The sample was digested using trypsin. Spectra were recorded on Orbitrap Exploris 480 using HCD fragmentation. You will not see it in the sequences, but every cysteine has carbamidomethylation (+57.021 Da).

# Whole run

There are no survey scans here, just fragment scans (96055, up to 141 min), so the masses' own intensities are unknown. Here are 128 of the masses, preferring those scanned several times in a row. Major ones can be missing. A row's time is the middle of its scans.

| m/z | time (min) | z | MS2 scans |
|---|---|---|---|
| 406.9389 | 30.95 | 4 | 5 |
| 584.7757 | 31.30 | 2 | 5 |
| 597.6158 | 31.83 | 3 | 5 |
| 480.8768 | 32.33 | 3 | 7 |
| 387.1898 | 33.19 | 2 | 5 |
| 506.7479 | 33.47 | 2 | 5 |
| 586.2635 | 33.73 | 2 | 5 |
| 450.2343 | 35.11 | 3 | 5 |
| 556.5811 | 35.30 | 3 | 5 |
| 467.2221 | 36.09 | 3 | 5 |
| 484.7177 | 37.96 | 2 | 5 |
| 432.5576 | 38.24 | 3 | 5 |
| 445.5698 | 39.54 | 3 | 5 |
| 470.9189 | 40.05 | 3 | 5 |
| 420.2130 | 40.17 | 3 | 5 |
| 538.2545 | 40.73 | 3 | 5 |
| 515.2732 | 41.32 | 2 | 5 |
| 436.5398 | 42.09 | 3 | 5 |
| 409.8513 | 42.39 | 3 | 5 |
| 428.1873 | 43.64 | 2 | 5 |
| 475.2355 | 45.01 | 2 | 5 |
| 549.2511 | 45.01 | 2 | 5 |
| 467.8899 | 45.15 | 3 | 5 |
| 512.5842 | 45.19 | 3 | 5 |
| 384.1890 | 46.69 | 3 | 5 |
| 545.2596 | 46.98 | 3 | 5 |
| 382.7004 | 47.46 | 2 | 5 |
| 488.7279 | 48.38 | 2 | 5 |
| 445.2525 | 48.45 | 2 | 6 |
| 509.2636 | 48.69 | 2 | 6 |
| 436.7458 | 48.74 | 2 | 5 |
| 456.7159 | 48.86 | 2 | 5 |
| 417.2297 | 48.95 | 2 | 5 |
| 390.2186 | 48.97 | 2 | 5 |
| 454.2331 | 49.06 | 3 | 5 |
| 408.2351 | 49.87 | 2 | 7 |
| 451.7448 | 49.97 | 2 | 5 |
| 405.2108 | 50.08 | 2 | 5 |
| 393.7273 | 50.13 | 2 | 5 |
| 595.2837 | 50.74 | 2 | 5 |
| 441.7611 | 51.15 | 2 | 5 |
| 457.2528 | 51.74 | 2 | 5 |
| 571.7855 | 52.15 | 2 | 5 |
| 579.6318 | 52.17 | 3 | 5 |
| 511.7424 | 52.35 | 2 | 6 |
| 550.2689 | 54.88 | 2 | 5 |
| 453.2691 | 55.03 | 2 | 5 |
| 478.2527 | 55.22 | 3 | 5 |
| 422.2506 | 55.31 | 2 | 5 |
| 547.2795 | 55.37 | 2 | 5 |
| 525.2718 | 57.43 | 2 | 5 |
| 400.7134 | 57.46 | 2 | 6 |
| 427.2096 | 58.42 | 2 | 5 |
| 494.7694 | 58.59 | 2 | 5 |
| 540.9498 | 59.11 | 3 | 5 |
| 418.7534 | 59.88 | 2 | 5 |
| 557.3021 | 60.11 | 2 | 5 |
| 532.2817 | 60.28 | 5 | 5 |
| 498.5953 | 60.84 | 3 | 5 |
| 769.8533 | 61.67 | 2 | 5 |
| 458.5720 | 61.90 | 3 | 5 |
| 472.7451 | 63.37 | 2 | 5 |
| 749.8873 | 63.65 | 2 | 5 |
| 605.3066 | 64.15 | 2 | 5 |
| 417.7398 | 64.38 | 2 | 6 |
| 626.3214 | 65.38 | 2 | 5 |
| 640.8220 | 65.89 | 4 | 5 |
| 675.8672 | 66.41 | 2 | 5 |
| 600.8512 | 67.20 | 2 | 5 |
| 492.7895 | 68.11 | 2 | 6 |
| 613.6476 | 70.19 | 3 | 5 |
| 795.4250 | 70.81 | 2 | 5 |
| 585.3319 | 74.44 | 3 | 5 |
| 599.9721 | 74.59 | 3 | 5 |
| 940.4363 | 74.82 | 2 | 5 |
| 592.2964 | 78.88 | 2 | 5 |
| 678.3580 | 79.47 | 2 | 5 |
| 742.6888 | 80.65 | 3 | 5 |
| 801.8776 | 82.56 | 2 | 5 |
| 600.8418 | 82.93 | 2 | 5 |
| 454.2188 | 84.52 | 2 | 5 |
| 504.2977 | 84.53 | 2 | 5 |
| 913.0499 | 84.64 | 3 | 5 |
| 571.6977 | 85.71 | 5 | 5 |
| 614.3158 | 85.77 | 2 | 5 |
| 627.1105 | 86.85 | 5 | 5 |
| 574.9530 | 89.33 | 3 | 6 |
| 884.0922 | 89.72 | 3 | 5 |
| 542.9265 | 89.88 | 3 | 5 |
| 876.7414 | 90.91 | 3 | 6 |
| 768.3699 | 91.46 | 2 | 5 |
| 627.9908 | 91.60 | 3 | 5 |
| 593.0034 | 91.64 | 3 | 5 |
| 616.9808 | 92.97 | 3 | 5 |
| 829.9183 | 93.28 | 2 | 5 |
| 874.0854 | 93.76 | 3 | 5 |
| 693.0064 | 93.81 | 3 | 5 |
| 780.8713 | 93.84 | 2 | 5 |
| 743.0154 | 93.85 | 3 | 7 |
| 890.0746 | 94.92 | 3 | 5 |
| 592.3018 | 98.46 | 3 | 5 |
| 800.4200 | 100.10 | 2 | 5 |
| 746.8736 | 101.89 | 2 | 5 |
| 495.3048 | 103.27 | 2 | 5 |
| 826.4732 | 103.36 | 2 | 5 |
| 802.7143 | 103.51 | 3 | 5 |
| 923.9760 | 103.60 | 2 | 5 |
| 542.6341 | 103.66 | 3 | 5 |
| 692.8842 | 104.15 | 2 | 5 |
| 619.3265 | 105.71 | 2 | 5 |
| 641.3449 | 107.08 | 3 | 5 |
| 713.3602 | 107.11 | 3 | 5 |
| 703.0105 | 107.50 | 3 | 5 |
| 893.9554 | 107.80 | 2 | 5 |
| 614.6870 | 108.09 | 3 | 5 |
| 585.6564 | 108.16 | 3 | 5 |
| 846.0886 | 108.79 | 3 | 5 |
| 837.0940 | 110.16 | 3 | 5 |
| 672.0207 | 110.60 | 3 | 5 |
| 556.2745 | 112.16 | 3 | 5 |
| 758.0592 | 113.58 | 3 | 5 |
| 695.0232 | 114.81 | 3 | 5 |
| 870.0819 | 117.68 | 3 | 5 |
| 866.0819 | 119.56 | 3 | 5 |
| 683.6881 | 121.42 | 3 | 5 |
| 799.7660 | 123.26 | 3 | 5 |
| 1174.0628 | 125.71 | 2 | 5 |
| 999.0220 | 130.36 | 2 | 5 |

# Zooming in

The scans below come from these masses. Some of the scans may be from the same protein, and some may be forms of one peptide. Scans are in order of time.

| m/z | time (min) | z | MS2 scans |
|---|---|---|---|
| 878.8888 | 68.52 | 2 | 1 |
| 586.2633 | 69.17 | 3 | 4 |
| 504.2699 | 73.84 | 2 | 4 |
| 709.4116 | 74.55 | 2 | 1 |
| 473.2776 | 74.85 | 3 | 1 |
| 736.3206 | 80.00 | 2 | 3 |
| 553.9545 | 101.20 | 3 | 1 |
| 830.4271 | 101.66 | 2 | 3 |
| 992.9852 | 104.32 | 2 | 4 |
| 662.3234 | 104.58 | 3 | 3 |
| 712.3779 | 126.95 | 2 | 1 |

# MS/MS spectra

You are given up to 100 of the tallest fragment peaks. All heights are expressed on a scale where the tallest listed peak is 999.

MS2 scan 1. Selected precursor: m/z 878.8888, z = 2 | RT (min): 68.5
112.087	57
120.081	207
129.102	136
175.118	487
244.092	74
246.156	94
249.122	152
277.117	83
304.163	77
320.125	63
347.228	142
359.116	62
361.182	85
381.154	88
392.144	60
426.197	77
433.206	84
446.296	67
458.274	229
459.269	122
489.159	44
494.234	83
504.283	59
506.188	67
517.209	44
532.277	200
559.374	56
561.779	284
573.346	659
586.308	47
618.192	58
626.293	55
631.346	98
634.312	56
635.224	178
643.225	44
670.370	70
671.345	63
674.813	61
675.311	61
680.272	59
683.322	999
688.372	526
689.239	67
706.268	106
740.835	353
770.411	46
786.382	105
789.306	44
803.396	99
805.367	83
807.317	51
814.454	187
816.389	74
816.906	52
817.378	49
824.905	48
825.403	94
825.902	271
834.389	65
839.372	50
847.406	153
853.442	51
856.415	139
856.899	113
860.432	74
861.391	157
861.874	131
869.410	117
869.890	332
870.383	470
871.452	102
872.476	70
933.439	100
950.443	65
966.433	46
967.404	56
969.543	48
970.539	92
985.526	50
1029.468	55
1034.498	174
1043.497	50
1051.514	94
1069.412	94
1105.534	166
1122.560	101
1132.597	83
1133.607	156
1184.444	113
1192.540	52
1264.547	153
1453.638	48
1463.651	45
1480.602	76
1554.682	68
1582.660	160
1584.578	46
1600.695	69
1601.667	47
Proposed peptide: FEDNEATFDDLRER
Confidence in the match: 99%
What each peak is:
* 112.087 = imm R-17
* 120.081 = imm F
* 175.118 = y1
* 244.092 = NE internal
* 249.122 = a2
* 277.117 = b2
* 304.163 = y2
* 359.116 = EDN internal
* 392.144 = b3
* 489.159 = b4-17
* 506.188 = b4
* 561.779 = y9^2
* 573.346 = y4
* 626.293 = y10^2
* 635.224 = b5
* 670.370 = y5-18
* 671.345 = y5-17
* 674.813 = y11-17^2
* 675.311 = y11-17^2 M+1
* 683.322 = y11^2
* 688.372 = y5
* 689.239 = b6-17
* 706.268 = b6
* 740.835 = y12^2
* 786.382 = y6-17
* 789.306 = b7-18
* 803.396 = y6
* 805.367 = y13^2
* 807.317 = b7
* 869.890 = precursor-18^2
* 870.383 = precursor-17^2
* 933.439 = y7-17
* 1034.498 = y8-17
* 1051.514 = y8
* 1069.412 = b9
* 1105.534 = y9-17
* 1122.560 = y9
* 1184.444 = b10
* 1453.638 = b12
* 1463.651 = y12-17
* 1582.660 = b13

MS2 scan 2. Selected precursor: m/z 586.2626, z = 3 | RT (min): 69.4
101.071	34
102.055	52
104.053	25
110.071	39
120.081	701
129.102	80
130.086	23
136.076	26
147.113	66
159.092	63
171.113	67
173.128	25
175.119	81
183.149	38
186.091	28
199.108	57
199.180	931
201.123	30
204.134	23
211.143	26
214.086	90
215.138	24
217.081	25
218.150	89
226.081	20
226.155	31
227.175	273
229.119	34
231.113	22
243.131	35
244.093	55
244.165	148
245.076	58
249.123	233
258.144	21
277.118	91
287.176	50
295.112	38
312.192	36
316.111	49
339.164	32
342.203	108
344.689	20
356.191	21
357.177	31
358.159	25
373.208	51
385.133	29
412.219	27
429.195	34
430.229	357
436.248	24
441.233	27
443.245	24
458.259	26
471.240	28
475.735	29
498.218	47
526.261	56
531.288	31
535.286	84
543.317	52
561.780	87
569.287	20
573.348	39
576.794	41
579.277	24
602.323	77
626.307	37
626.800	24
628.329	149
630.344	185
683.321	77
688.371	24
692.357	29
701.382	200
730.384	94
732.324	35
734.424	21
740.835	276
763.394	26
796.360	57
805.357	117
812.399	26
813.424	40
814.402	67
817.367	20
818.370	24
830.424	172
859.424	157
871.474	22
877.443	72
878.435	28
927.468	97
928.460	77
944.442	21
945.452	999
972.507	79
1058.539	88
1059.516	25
The same neutral mass as scan 1, in a different charge state. Shared peaks include scan 1's y1, y4, y5, y9^2, y10^2, y11^2, y12^2 and y13^2.
Proposed peptide: FEDNEATFDDLRER
Confidence in the match: 99%
What each peak is:
* 102.055 = imm E
* 120.081 = imm F
* 175.119 = y1
* 249.123 = a2
* 277.118 = b2
* 287.176 = y4^2
* 344.689 = y5^2
* 475.735 = y7^2
* 526.261 = y8^2
* 561.780 = y9^2
* 573.348 = y4
* 626.307 = y10^2
* 683.321 = y11^2
* 688.371 = y5
* 732.324 = y12-17^2
* 740.835 = y12^2
* 805.357 = y13^2
Looks chimeric with: LIDEASLPDAK, 2+, precursor 586.31. Ions: y1 147.113, y2 218.150, b2 227.175, b3 342.203, y4 430.229, y5 543.317, y6 630.344, y7 701.382, y8 830.424, y9 945.452, y10 1058.539

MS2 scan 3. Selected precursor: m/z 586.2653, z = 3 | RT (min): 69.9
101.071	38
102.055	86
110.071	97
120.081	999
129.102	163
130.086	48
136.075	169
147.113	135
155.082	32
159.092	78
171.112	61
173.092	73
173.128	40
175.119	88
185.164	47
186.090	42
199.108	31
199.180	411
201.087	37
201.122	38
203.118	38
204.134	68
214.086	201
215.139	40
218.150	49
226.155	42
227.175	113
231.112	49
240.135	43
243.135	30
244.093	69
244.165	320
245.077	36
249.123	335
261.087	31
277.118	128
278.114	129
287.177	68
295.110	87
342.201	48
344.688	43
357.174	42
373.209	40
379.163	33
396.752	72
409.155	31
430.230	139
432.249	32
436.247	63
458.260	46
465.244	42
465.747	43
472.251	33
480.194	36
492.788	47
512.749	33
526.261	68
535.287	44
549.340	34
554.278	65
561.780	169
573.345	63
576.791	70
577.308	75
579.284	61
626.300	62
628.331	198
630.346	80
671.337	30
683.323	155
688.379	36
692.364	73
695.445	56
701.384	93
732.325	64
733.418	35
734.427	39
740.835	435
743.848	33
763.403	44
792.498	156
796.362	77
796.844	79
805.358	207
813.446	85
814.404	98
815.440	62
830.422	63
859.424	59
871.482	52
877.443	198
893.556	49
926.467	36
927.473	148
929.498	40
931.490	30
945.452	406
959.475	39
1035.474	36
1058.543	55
Same precursor as scan 2 and at about the same time. Shared peaks include that scan's y5, y5^2, y8^2, y9^2, y10^2, y11^2, y12^2 and y13^2.
Proposed peptide: FEDNEATFDDLRER
Confidence in the match: 99%
What each peak is:
* 102.055 = imm E
* 120.081 = imm F
* 175.119 = y1
* 249.123 = a2
* 277.118 = b2
* 287.177 = y4^2
* 344.688 = y5^2
* 526.261 = y8^2
* 561.780 = y9^2
* 573.345 = y4
* 626.300 = y10^2
* 683.323 = y11^2
* 688.379 = y5
* 732.325 = y12-17^2
* 740.835 = y12^2
* 796.844 = y13-17^2
* 805.358 = y13^2
Looks chimeric with: LIDEASLPDAK, 2+, precursor 586.31. Ions: y1 147.113, y2 218.150, b2 227.175, b3 342.201, y4 430.230, y6 630.346, y7 701.384, y8 830.422, y9 945.452

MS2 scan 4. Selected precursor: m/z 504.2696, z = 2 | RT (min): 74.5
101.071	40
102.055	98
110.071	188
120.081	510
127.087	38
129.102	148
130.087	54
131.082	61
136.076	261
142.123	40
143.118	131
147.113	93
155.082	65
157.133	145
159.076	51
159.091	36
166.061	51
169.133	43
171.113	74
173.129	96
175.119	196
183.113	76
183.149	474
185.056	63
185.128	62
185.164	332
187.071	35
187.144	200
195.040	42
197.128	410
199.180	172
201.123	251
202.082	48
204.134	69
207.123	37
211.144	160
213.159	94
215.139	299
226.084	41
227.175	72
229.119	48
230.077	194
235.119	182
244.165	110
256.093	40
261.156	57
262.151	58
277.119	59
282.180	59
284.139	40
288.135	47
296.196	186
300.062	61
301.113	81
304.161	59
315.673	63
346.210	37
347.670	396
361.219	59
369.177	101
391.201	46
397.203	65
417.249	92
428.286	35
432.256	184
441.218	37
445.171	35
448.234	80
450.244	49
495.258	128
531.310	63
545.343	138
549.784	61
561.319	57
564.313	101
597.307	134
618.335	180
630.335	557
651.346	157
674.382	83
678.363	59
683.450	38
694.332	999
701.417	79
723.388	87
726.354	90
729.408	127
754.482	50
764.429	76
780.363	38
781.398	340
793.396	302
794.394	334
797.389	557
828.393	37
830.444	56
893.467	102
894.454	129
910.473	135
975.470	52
Proposed peptide: PIAEGVHER
Confidence in the match: 90%
What each peak is:
* 102.055 = imm E
* 110.071 = imm H
* 175.119 = y1
* 183.149 = a2
* 211.144 = b2
* 282.180 = b3
* 304.161 = y2
* 441.218 = y3
* 495.258 = precursor-18^2
* 597.307 = y5
* 726.354 = y6
* 780.363 = y7-17
* 797.389 = y7
* 910.473 = y8

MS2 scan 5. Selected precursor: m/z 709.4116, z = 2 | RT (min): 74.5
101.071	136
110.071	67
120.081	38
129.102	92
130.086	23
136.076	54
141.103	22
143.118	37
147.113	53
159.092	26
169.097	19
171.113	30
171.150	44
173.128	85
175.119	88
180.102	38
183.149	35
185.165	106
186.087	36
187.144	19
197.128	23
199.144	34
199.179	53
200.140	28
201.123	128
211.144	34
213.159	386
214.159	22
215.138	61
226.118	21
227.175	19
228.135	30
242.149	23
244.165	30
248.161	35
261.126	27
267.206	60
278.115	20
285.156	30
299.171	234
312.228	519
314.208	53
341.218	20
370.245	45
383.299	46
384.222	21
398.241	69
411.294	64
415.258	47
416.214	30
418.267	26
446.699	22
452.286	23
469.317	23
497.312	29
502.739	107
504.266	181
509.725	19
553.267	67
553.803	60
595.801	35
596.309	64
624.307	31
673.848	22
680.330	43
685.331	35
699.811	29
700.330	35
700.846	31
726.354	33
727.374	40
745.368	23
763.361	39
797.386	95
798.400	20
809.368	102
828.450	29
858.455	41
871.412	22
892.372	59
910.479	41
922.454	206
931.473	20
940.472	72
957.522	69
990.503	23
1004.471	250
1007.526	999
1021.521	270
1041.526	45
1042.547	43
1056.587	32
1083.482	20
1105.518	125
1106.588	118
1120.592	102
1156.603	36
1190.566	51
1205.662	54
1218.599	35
Relative to scan 4, this peptide measures about 410.28 Da heavier. Shared peaks include scan 4's y1, y6, y7 and y8.
Proposed peptide: VLVVPIAEGVHER
Confidence in the match: 99%
What each peak is:
* 110.071 = imm H
* 175.119 = y1
* 185.165 = a2
* 213.159 = b2
* 312.228 = b3
* 383.299 = a4
* 411.294 = b4
* 504.266 = y9^2
* 553.803 = y10^2
* 726.354 = y6
* 797.386 = y7
* 910.479 = y8
* 990.503 = y9-17
* 1007.526 = y9
* 1106.588 = y10
* 1205.662 = y11
Looks chimeric with: LGQVVIEM[+15.9949]DGITK, 2+, precursor 709.88. Ions: y1 147.113, b2 171.113, y2 248.161, b3 299.171, b4 398.241, y4 418.267, y6 680.330, y7 809.368, y8 922.454, y9 1021.521, y10 1120.592

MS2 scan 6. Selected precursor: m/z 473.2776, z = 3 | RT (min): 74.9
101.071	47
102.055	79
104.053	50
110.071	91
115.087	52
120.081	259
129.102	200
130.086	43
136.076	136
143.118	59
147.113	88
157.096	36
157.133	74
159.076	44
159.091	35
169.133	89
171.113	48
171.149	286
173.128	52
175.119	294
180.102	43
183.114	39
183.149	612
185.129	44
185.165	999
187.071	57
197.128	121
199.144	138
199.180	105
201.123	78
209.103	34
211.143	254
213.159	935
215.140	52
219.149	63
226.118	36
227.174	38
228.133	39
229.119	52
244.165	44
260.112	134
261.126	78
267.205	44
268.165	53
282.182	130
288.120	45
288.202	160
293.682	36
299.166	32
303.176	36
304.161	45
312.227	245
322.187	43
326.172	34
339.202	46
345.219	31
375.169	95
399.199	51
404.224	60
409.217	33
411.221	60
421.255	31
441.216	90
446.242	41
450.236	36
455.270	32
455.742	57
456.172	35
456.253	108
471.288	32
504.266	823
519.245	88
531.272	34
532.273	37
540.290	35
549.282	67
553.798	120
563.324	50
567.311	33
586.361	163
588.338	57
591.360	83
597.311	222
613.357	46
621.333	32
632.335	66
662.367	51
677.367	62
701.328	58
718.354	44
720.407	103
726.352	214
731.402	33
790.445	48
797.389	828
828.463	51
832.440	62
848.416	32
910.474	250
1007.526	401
The same neutral mass as scan 5, at another charge and at about the same time. The peaks in common include scan 5's b3, y1, y6, y7, y8, y9, y9^2 and y10^2.
Proposed peptide: VLVVPIAEGVHER
Confidence in the match: 99%
What each peak is:
* 102.055 = imm E
* 110.071 = imm H
* 157.133 = IA-28 internal
* 159.076 = EG-28 internal
* 169.133 = VP-28 internal
* 171.149 = VV-28 internal
* 175.119 = y1
* 183.149 = PI-28 internal
* 185.129 = IA internal
* 185.165 = a2
* 187.071 = EG internal
* 197.128 = VP internal
* 199.144 = VV internal
* 211.143 = PI internal
* 213.159 = b2
* 282.182 = PIA internal
* 304.161 = y2
* 312.227 = b3
* 399.199 = y7^2
* 411.221 = PIAE internal
* 441.216 = y3
* 455.742 = y8^2
* 504.266 = y9^2
* 540.290 = y4
* 553.798 = y10^2
* 567.311 = PIAEGV internal
* 597.311 = y5
* 726.352 = y6
* 797.389 = y7
* 910.474 = y8
* 1007.526 = y9
Looks chimeric with: GVLNLVM[+15.9949]GK, 2+, precursor 473.77. Ions: y1 147.113, b2 157.096, y4 450.236, y5 563.324, y6 677.367, y7 790.445

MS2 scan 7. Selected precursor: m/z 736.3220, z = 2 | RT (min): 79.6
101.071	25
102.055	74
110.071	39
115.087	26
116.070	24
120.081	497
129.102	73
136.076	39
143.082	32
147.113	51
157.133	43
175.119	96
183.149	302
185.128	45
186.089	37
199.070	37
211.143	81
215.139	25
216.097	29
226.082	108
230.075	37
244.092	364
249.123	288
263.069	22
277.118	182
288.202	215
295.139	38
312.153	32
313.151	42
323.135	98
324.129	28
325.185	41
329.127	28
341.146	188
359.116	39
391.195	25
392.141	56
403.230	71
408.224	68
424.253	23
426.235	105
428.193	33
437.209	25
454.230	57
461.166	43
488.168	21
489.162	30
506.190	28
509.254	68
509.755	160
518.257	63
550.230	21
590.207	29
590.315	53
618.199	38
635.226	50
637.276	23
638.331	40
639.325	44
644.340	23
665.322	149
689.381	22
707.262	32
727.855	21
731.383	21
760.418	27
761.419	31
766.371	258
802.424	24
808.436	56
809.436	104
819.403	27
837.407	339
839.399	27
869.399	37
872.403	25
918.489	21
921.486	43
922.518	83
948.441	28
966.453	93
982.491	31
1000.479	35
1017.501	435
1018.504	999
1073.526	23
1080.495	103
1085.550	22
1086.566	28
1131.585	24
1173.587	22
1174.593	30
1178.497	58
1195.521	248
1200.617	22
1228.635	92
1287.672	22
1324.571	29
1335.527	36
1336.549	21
Against scan 1, the neutral mass is about 285.13 Da lighter. Recurring here: that scan's b2, b3, b4, b5 and y1. Shifted by that mass: scan 1's y5 to 403.230 (y3 here), y6 to 518.257 (y4 here), y8 to 766.371 (y6 here), y9 to 837.407 (y7 here).
Proposed peptide: FEDNEATFDDLR
Confidence in the match: 99%
What each peak is:
* 102.055 = imm E
* 120.081 = imm F
* 175.119 = y1
* 249.123 = a2
* 277.118 = b2
* 288.202 = y2
* 392.141 = b3
* 403.230 = y3
* 489.162 = b4-17
* 506.190 = b4
* 518.257 = y4
* 618.199 = b5-17
* 635.226 = b5
* 665.322 = y5
* 766.371 = y6
* 819.403 = y7-18
* 837.407 = y7
* 948.441 = y8-18
* 966.453 = y8
* 1080.495 = y9
* 1178.497 = y10-17
* 1195.521 = y10
* 1324.571 = y11
Looks chimeric with: ENPIPCAVSNLEK, 2+, precursor 735.86. Ions: y1 147.113, b2 244.092, b3 341.146, b4 454.230, y5 590.315, y6 689.381, y7 760.418, y9 1017.501

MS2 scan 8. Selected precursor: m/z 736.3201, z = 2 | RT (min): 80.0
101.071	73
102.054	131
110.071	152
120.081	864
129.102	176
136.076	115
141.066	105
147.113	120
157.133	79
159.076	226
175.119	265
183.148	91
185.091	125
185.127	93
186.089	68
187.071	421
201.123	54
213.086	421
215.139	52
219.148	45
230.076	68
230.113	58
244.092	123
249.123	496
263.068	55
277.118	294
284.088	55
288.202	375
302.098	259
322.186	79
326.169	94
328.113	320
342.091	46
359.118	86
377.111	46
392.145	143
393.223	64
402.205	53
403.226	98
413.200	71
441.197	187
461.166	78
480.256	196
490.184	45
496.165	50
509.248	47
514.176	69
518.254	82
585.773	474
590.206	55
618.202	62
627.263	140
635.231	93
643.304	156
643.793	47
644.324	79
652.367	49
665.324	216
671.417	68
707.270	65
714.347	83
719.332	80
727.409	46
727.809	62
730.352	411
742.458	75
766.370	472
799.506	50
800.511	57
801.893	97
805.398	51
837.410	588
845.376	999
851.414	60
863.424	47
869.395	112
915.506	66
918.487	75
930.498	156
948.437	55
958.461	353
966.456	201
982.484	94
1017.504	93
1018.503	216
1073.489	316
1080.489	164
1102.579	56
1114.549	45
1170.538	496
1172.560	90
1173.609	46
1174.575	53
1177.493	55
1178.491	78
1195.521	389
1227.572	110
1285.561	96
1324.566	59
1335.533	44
The same precursor as scan 7 and at about the same time. Shared peaks include that scan's y4, y5, y6, y7, y8, y9, y10 and y11.
Proposed peptide: FEDNEATFDDLR
Confidence in the match: 99%
What each peak is:
* 102.054 = imm E
* 120.081 = imm F
* 175.119 = y1
* 249.123 = a2
* 277.118 = b2
* 288.202 = y2
* 359.118 = EDN internal
* 392.145 = b3
* 403.226 = y3
* 518.254 = y4
* 618.202 = b5-17
* 635.231 = b5
* 665.324 = y5
* 727.809 = precursor-17^2
* 766.370 = y6
* 837.410 = y7
* 948.437 = y8-18
* 966.456 = y8
* 1080.489 = y9
* 1178.491 = y10-17
* 1195.521 = y10
* 1324.566 = y11

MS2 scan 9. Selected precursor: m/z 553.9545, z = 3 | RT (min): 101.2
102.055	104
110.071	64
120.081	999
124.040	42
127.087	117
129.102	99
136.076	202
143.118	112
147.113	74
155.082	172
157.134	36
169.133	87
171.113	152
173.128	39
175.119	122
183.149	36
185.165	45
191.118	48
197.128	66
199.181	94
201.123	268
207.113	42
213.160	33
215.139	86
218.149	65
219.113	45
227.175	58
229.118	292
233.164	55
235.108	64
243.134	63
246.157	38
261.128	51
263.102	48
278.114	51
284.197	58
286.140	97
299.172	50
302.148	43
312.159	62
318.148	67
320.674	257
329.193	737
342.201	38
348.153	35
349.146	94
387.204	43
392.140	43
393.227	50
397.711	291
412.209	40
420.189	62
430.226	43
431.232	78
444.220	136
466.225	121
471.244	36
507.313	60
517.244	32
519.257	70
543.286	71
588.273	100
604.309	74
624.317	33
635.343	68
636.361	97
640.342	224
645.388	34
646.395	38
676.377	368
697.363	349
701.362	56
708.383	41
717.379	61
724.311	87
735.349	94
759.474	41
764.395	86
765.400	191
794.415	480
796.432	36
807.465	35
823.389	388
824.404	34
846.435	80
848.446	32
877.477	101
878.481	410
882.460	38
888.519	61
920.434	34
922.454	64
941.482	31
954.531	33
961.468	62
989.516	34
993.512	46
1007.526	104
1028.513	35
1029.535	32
Proposed peptide: VAYNALSFPGPVDPGR
Confidence in the match: 99%
What each peak is:
* 120.081 = imm F
* 127.087 = PG-28 internal
* 136.076 = imm Y
* 143.118 = a2
* 155.082 = PG internal
* 169.133 = PV-28 internal
* 171.113 = b2
* 173.128 = LS-28 internal
* 175.119 = y1
* 197.128 = PV internal
* 201.123 = LS internal
* 207.113 = AY-28 internal
* 235.108 = AY internal
* 278.114 = YN internal
* 299.172 = NAL internal
* 302.148 = FPG internal
* 312.159 = y6-17^2
* 320.674 = y6^2
* 329.193 = y3
* 397.711 = y8^2
* 420.189 = AYNA internal
* 444.220 = y4
* 471.244 = y9^2
* 519.257 = b5
* 543.286 = y5
* 640.342 = y6
* 697.363 = y7
* 701.362 = b7-18
* 794.415 = y8
* 941.482 = y9
* 1028.513 = y10
Looks chimeric with: VELEELFAR, 2+, precursor 553.30. Ions: b2 229.118, y2 246.157, b3 342.201, y3 393.227, y6 764.395, y7 877.477

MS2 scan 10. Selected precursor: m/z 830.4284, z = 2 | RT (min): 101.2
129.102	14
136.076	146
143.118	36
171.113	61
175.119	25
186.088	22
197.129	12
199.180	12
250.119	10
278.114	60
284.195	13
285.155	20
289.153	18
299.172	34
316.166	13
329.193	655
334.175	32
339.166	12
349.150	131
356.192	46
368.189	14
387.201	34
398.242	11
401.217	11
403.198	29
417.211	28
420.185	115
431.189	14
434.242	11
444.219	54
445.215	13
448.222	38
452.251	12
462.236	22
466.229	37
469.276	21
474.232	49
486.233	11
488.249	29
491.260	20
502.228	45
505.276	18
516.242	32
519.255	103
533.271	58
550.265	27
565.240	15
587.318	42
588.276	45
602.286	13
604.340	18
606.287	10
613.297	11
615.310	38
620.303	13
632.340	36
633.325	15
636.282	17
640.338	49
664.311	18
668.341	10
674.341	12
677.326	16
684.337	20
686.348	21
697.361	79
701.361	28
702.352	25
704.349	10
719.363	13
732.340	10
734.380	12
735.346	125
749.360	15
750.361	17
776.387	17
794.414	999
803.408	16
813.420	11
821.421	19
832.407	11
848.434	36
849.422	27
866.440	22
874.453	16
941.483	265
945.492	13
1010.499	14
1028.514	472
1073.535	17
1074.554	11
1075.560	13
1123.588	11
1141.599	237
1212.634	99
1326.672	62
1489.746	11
The same neutral mass as scan 9, in a different charge state and at about the same time. The peaks in common include scan 9's y1, y3, y4, y6, y7, y8, y9 and y10.
Proposed peptide: VAYNALSFPGPVDPGR
Confidence in the match: 99%
What each peak is:
* 136.076 = imm Y
* 143.118 = a2
* 171.113 = b2
* 175.119 = y1
* 186.088 = NA internal
* 197.129 = PV internal
* 250.119 = YN-28 internal
* 278.114 = YN internal
* 299.172 = NAL internal
* 316.166 = b3-18
* 329.193 = y3
* 334.175 = b3
* 349.150 = AYN internal
* 420.185 = AYNA internal
* 431.189 = b4-17
* 444.219 = y4
* 448.222 = b4
* 462.236 = y9-18^2
* 466.229 = PGPVD internal
* 491.260 = a5
* 502.228 = b5-17
* 519.255 = b5
* 604.340 = a6
* 615.310 = b6-17
* 632.340 = b6
* 640.338 = y6
* 697.361 = y7
* 701.361 = b7-18
* 794.414 = y8
* 821.421 = precursor-18^2
* 848.434 = b8-18
* 866.440 = b8
* 941.483 = y9
* 1010.499 = y10-18
* 1028.514 = y10
* 1123.588 = y11-18
* 1141.599 = y11
* 1212.634 = y12
* 1326.672 = y13
* 1489.746 = y14

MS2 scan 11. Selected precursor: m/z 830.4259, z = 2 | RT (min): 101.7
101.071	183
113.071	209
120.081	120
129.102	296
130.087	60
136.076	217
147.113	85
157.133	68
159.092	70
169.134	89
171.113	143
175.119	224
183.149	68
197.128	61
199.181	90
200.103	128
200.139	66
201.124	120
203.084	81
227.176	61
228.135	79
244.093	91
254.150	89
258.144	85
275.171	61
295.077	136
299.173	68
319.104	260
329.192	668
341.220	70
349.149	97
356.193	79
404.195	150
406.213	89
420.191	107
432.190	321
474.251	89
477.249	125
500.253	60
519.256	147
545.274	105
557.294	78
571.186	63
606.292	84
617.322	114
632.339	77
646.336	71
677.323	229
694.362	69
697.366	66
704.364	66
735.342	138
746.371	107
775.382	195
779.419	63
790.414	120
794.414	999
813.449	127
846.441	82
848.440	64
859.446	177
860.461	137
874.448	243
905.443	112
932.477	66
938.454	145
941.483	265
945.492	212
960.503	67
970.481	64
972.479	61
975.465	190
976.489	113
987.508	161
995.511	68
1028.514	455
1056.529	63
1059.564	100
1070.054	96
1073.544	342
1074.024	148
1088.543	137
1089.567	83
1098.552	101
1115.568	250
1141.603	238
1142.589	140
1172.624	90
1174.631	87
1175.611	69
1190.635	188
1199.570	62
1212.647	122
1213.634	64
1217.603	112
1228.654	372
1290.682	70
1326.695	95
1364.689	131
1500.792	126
The same neutral mass as scan 9, at another charge and at about the same time. The peaks in common include that scan's b2, b5, y1, y3, y7, y8, y9 and y10.
Proposed peptide: VAYNALSFPGPVDPGR
Confidence in the match: 99%
What each peak is:
* 120.081 = imm F
* 136.076 = imm Y
* 171.113 = b2
* 175.119 = y1
* 254.150 = GPV internal
* 299.173 = NAL internal
* 329.192 = y3
* 349.149 = AYN internal
* 420.191 = AYNA internal
* 519.256 = b5
* 632.339 = b6
* 697.366 = y7
* 794.414 = y8
* 848.440 = b8-18
* 941.483 = y9
* 945.492 = b9-18
* 1028.514 = y10
* 1141.603 = y11
* 1212.647 = y12
* 1326.695 = y13

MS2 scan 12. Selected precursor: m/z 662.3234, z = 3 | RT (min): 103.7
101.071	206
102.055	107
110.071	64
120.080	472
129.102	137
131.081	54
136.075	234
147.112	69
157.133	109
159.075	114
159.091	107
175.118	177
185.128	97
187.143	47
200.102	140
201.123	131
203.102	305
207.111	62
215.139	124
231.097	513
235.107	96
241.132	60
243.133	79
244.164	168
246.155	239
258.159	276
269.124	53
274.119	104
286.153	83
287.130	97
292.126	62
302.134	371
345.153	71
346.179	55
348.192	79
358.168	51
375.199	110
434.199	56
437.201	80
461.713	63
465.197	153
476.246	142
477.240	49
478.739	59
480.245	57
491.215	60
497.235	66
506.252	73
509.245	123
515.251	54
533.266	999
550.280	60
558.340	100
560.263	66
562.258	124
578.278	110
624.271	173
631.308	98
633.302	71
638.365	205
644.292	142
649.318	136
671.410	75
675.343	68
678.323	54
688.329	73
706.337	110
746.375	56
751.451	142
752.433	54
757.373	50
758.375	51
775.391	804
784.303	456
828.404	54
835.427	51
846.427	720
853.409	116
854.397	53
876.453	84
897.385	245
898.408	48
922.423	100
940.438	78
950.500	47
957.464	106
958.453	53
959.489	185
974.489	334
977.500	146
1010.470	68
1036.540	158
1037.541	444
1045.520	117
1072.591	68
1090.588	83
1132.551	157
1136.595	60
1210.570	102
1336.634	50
Proposed peptide: TEAYLAGFSAQALEGTEAR
Confidence in the match: 99%
What each peak is:
* 101.071 = imm Q
* 102.055 = imm E
* 120.080 = imm F
* 131.081 = SA-28 internal
* 136.075 = imm Y
* 157.133 = LA-28 internal
* 159.075 = SA internal
* 175.118 = y1
* 185.128 = LA internal
* 200.102 = AQ internal
* 203.102 = a2
* 207.111 = AY-28 internal
* 215.139 = LE-28 internal
* 231.097 = b2
* 235.107 = AY internal
* 243.133 = LE internal
* 246.155 = y2
* 274.119 = GFS-18 internal
* 292.126 = GFS internal
* 302.134 = b3
* 348.192 = AYL internal
* 358.168 = y3-17
* 375.199 = y3
* 434.199 = FSAQ internal
* 437.201 = a4
* 465.197 = b4
* 476.246 = y4
* 478.739 = y9-18^2
* 515.251 = y5-18
* 533.266 = y5
* 560.263 = b5-18
* 578.278 = b5
* 631.308 = b6-18
* 644.292 = y6-18
* 649.318 = b6
* 688.329 = b7-18
* 706.337 = b7
* 757.373 = y7-18
* 758.375 = y7-17
* 775.391 = y7
* 846.427 = y8
* 853.409 = b8
* 922.423 = b9-18
* 940.438 = b9
* 957.464 = y9-17
* 974.489 = y9
* 1045.520 = y10
* 1132.551 = y11
* 1210.570 = b12
* 1336.634 = y13

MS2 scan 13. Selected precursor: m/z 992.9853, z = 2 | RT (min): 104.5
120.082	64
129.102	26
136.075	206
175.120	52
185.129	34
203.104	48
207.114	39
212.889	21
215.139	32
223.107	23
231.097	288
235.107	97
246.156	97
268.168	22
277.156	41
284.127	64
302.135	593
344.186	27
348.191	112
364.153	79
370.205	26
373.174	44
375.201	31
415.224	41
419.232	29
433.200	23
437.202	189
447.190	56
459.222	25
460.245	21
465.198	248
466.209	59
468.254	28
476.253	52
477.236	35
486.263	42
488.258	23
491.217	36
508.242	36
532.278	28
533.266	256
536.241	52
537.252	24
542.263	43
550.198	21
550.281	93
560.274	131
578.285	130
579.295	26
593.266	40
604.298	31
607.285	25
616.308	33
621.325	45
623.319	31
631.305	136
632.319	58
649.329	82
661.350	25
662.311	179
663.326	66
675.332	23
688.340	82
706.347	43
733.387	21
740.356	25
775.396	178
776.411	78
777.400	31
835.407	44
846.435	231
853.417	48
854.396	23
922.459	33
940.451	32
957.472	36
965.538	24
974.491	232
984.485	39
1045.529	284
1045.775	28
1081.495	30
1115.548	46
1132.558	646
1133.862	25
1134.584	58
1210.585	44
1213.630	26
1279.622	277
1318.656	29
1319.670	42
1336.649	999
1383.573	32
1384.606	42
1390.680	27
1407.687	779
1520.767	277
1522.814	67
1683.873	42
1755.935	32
The same neutral mass as scan 12, in a different charge state. Recurring here: that scan's y4, y5, y7, y8, y9, y10, y11 and y13.
Proposed peptide: TEAYLAGFSAQALEGTEAR
Confidence in the match: 99%
What each peak is:
* 120.082 = imm F
* 136.075 = imm Y
* 175.120 = y1
* 185.129 = LA internal
* 203.104 = a2
* 207.114 = AY-28 internal
* 231.097 = b2
* 235.107 = AY internal
* 246.156 = y2
* 277.156 = YL internal
* 284.127 = b3-18
* 302.135 = b3
* 348.191 = AYL internal
* 364.153 = EAY internal
* 375.201 = y3
* 419.232 = AYLA internal
* 437.202 = a4
* 447.190 = b4-18
* 459.222 = y4-17
* 465.198 = b4
* 476.253 = y4
* 477.236 = EAYL internal
* 533.266 = y5
* 560.274 = b5-18
* 578.285 = b5
* 621.325 = a6
* 631.305 = b6-18
* 649.329 = b6
* 662.311 = y6
* 688.340 = b7-18
* 706.347 = b7
* 775.396 = y7
* 835.407 = b8-18
* 846.435 = y8
* 853.417 = b8
* 940.451 = b9
* 957.472 = y9-17
* 974.491 = y9
* 984.485 = precursor-17^2
* 1045.529 = y10
* 1115.548 = y11-17
* 1132.558 = y11
* 1210.585 = b12
* 1279.622 = y12
* 1318.656 = y13-18
* 1319.670 = y13-18 M+1
* 1336.649 = y13
* 1390.680 = y14-17
* 1407.687 = y14
* 1520.767 = y15

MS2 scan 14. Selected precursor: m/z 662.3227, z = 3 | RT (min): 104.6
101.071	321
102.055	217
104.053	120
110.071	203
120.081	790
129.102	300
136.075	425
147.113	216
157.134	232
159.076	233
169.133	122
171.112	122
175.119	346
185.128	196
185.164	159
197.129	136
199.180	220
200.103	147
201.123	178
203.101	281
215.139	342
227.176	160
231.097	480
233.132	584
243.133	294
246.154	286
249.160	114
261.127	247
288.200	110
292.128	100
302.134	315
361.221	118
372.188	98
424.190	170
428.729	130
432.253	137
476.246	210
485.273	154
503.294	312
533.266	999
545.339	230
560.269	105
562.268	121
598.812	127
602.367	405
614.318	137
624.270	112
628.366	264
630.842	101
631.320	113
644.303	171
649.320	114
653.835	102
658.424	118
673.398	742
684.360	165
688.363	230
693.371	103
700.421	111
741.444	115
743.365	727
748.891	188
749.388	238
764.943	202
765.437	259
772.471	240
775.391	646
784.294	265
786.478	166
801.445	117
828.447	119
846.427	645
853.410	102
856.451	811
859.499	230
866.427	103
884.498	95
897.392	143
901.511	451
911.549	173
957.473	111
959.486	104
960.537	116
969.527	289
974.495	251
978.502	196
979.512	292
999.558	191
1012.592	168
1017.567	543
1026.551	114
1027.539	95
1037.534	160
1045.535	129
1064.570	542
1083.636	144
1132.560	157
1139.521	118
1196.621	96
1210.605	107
Same precursor as scan 12. Shared peaks include that scan's y2, y4, y5, y7, y8, y9, y10 and y11.
Proposed peptide: TEAYLAGFSAQALEGTEAR
Confidence in the match: 99%
What each peak is:
* 101.071 = imm Q
* 102.055 = imm E
* 120.081 = imm F
* 136.075 = imm Y
* 175.119 = y1
* 203.101 = a2
* 231.097 = b2
* 246.154 = y2
* 292.128 = GFS internal
* 302.134 = b3
* 476.246 = y4
* 533.266 = y5
* 560.269 = b5-18
* 644.303 = y6-18
* 649.320 = b6
* 775.391 = y7
* 846.427 = y8
* 853.410 = b8
* 957.473 = y9-17
* 974.495 = y9
* 1045.535 = y10
* 1132.560 = y11
* 1139.521 = b11
Looks chimeric with: RTGDALELIGTSVAVSQLR, 3+, precursor 662.70. Ions: y2 288.200, y4 503.294, y6 673.398, b7 743.365, y7 772.471, b8 856.451, y8 859.499, y10 1017.567, b10 1026.551

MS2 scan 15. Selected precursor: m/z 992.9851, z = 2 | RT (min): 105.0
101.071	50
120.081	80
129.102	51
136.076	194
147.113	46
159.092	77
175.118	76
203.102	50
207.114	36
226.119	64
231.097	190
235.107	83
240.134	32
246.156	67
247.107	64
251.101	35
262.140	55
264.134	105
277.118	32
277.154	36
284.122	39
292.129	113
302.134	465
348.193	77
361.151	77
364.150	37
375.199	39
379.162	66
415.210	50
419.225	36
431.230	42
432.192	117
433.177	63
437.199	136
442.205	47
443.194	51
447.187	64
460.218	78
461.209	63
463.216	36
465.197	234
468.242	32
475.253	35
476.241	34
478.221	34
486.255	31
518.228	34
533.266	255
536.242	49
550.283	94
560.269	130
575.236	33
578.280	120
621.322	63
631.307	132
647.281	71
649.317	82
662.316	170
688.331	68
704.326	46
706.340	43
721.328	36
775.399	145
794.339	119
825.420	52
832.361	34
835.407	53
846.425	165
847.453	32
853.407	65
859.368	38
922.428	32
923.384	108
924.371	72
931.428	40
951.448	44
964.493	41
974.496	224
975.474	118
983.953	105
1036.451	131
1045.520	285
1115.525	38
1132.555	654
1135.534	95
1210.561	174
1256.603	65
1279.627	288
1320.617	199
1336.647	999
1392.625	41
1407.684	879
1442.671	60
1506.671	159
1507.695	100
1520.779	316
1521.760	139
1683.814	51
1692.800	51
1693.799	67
The same precursor as scan 13 and at about the same time. The peaks in common include that scan's y8, y9, y10, y11, y12, y13, y14 and y15.
Proposed peptide: TEAYLAGFSAQALEGTEAR
Confidence in the match: 99%
What each peak is:
* 101.071 = imm Q
* 120.081 = imm F
* 136.076 = imm Y
* 175.118 = y1
* 203.102 = a2
* 207.114 = AY-28 internal
* 231.097 = b2
* 235.107 = AY internal
* 246.156 = y2
* 277.154 = YL internal
* 284.122 = b3-18
* 292.129 = GFS internal
* 302.134 = b3
* 348.193 = AYL internal
* 364.150 = EAY internal
* 375.199 = y3
* 419.225 = AYLA internal
* 437.199 = a4
* 447.187 = b4-18
* 465.197 = b4
* 476.241 = y4
* 533.266 = y5
* 550.283 = a5
* 560.269 = b5-18
* 578.280 = b5
* 621.322 = a6
* 631.307 = b6-18
* 649.317 = b6
* 662.316 = y6
* 688.331 = b7-18
* 706.340 = b7
* 775.399 = y7
* 846.425 = y8
* 853.407 = b8
* 922.428 = b9-18
* 974.496 = y9
* 1045.520 = y10
* 1115.525 = y11-17
* 1132.555 = y11
* 1210.561 = b12
* 1279.627 = y12
* 1336.647 = y13
* 1407.684 = y14
* 1520.779 = y15
* 1683.814 = y16

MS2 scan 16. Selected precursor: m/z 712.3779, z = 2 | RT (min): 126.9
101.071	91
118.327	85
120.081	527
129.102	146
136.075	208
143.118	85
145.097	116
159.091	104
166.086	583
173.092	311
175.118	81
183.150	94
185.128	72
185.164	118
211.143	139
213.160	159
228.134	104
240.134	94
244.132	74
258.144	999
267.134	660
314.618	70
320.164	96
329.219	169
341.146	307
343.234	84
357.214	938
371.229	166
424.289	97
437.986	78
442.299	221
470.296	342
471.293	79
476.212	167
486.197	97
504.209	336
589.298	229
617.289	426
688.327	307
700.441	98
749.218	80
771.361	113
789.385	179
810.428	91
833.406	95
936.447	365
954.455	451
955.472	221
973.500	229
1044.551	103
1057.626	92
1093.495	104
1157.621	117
Proposed peptide: SGIVLPGGEYIATF
Confidence in the match: 99%
What each peak is:
* 120.081 = imm F
* 136.075 = imm Y
* 145.097 = AT-28 internal
* 166.086 = y1
* 173.092 = AT internal
* 183.150 = LP-28 internal
* 185.128 = IA internal
* 185.164 = IV-28 internal
* 211.143 = LP internal
* 213.160 = IV internal
* 240.134 = b3-18
* 258.144 = b3
* 267.134 = y2
* 320.164 = y3-18
* 329.219 = a4
* 341.146 = PGGE internal
* 357.214 = b4
* 442.299 = a5
* 470.296 = b5
* 504.209 = PGGEY internal
* 617.289 = PGGEYI internal
* 810.428 = b9
* 936.447 = y9-18
* 954.455 = y9
* 973.500 = b10
* 1157.621 = b12

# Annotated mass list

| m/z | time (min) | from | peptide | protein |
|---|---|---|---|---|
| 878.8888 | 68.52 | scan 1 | FEDNEATFDDLRER | DUF1993 domain-containing protein (Q1MAA0) |
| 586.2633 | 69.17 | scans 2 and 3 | FEDNEATFDDLRER | DUF1993 domain-containing protein (Q1MAA0) |
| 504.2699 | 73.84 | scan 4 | PIAEGVHER | Acetyltransferase (Q1MDI5) |
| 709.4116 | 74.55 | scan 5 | VLVVPIAEGVHER | Acetyltransferase (Q1MDI5) |
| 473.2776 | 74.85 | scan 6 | VLVVPIAEGVHER | Acetyltransferase (Q1MDI5) |
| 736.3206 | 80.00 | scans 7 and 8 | FEDNEATFDDLR | DUF1993 domain-containing protein (Q1MAA0) |
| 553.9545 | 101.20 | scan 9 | VAYNALSFPGPVDPGR | Acetyltransferase (Q1MDI5) |
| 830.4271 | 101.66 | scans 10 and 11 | VAYNALSFPGPVDPGR | Acetyltransferase (Q1MDI5) |
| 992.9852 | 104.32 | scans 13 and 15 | TEAYLAGFSAQALEGTEAR | DUF1993 domain-containing protein (Q1MAA0) |
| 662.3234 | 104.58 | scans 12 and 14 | TEAYLAGFSAQALEGTEAR | DUF1993 domain-containing protein (Q1MAA0) |
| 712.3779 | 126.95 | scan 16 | SGIVLPGGEYIATF | DUF1993 domain-containing protein (Q1MAA0) |

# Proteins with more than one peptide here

- Scans 1, 2, 3, 7, 8, 12, 13, 14, 15 and 16: 4 peptides of DUF1993 domain-containing protein (RL4656, Q1MAA0, Rhizobium johnstonii). These scans cover residues 79-92, 96-114 and 122-135 of its 165 residues.
- Scans 4, 5, 6, 9, 10 and 11: 3 peptides of Acetyltransferase (RL3504, Q1MDI5, Rhizobium johnstonii). These scans cover residues 129-157 of its 166 residues.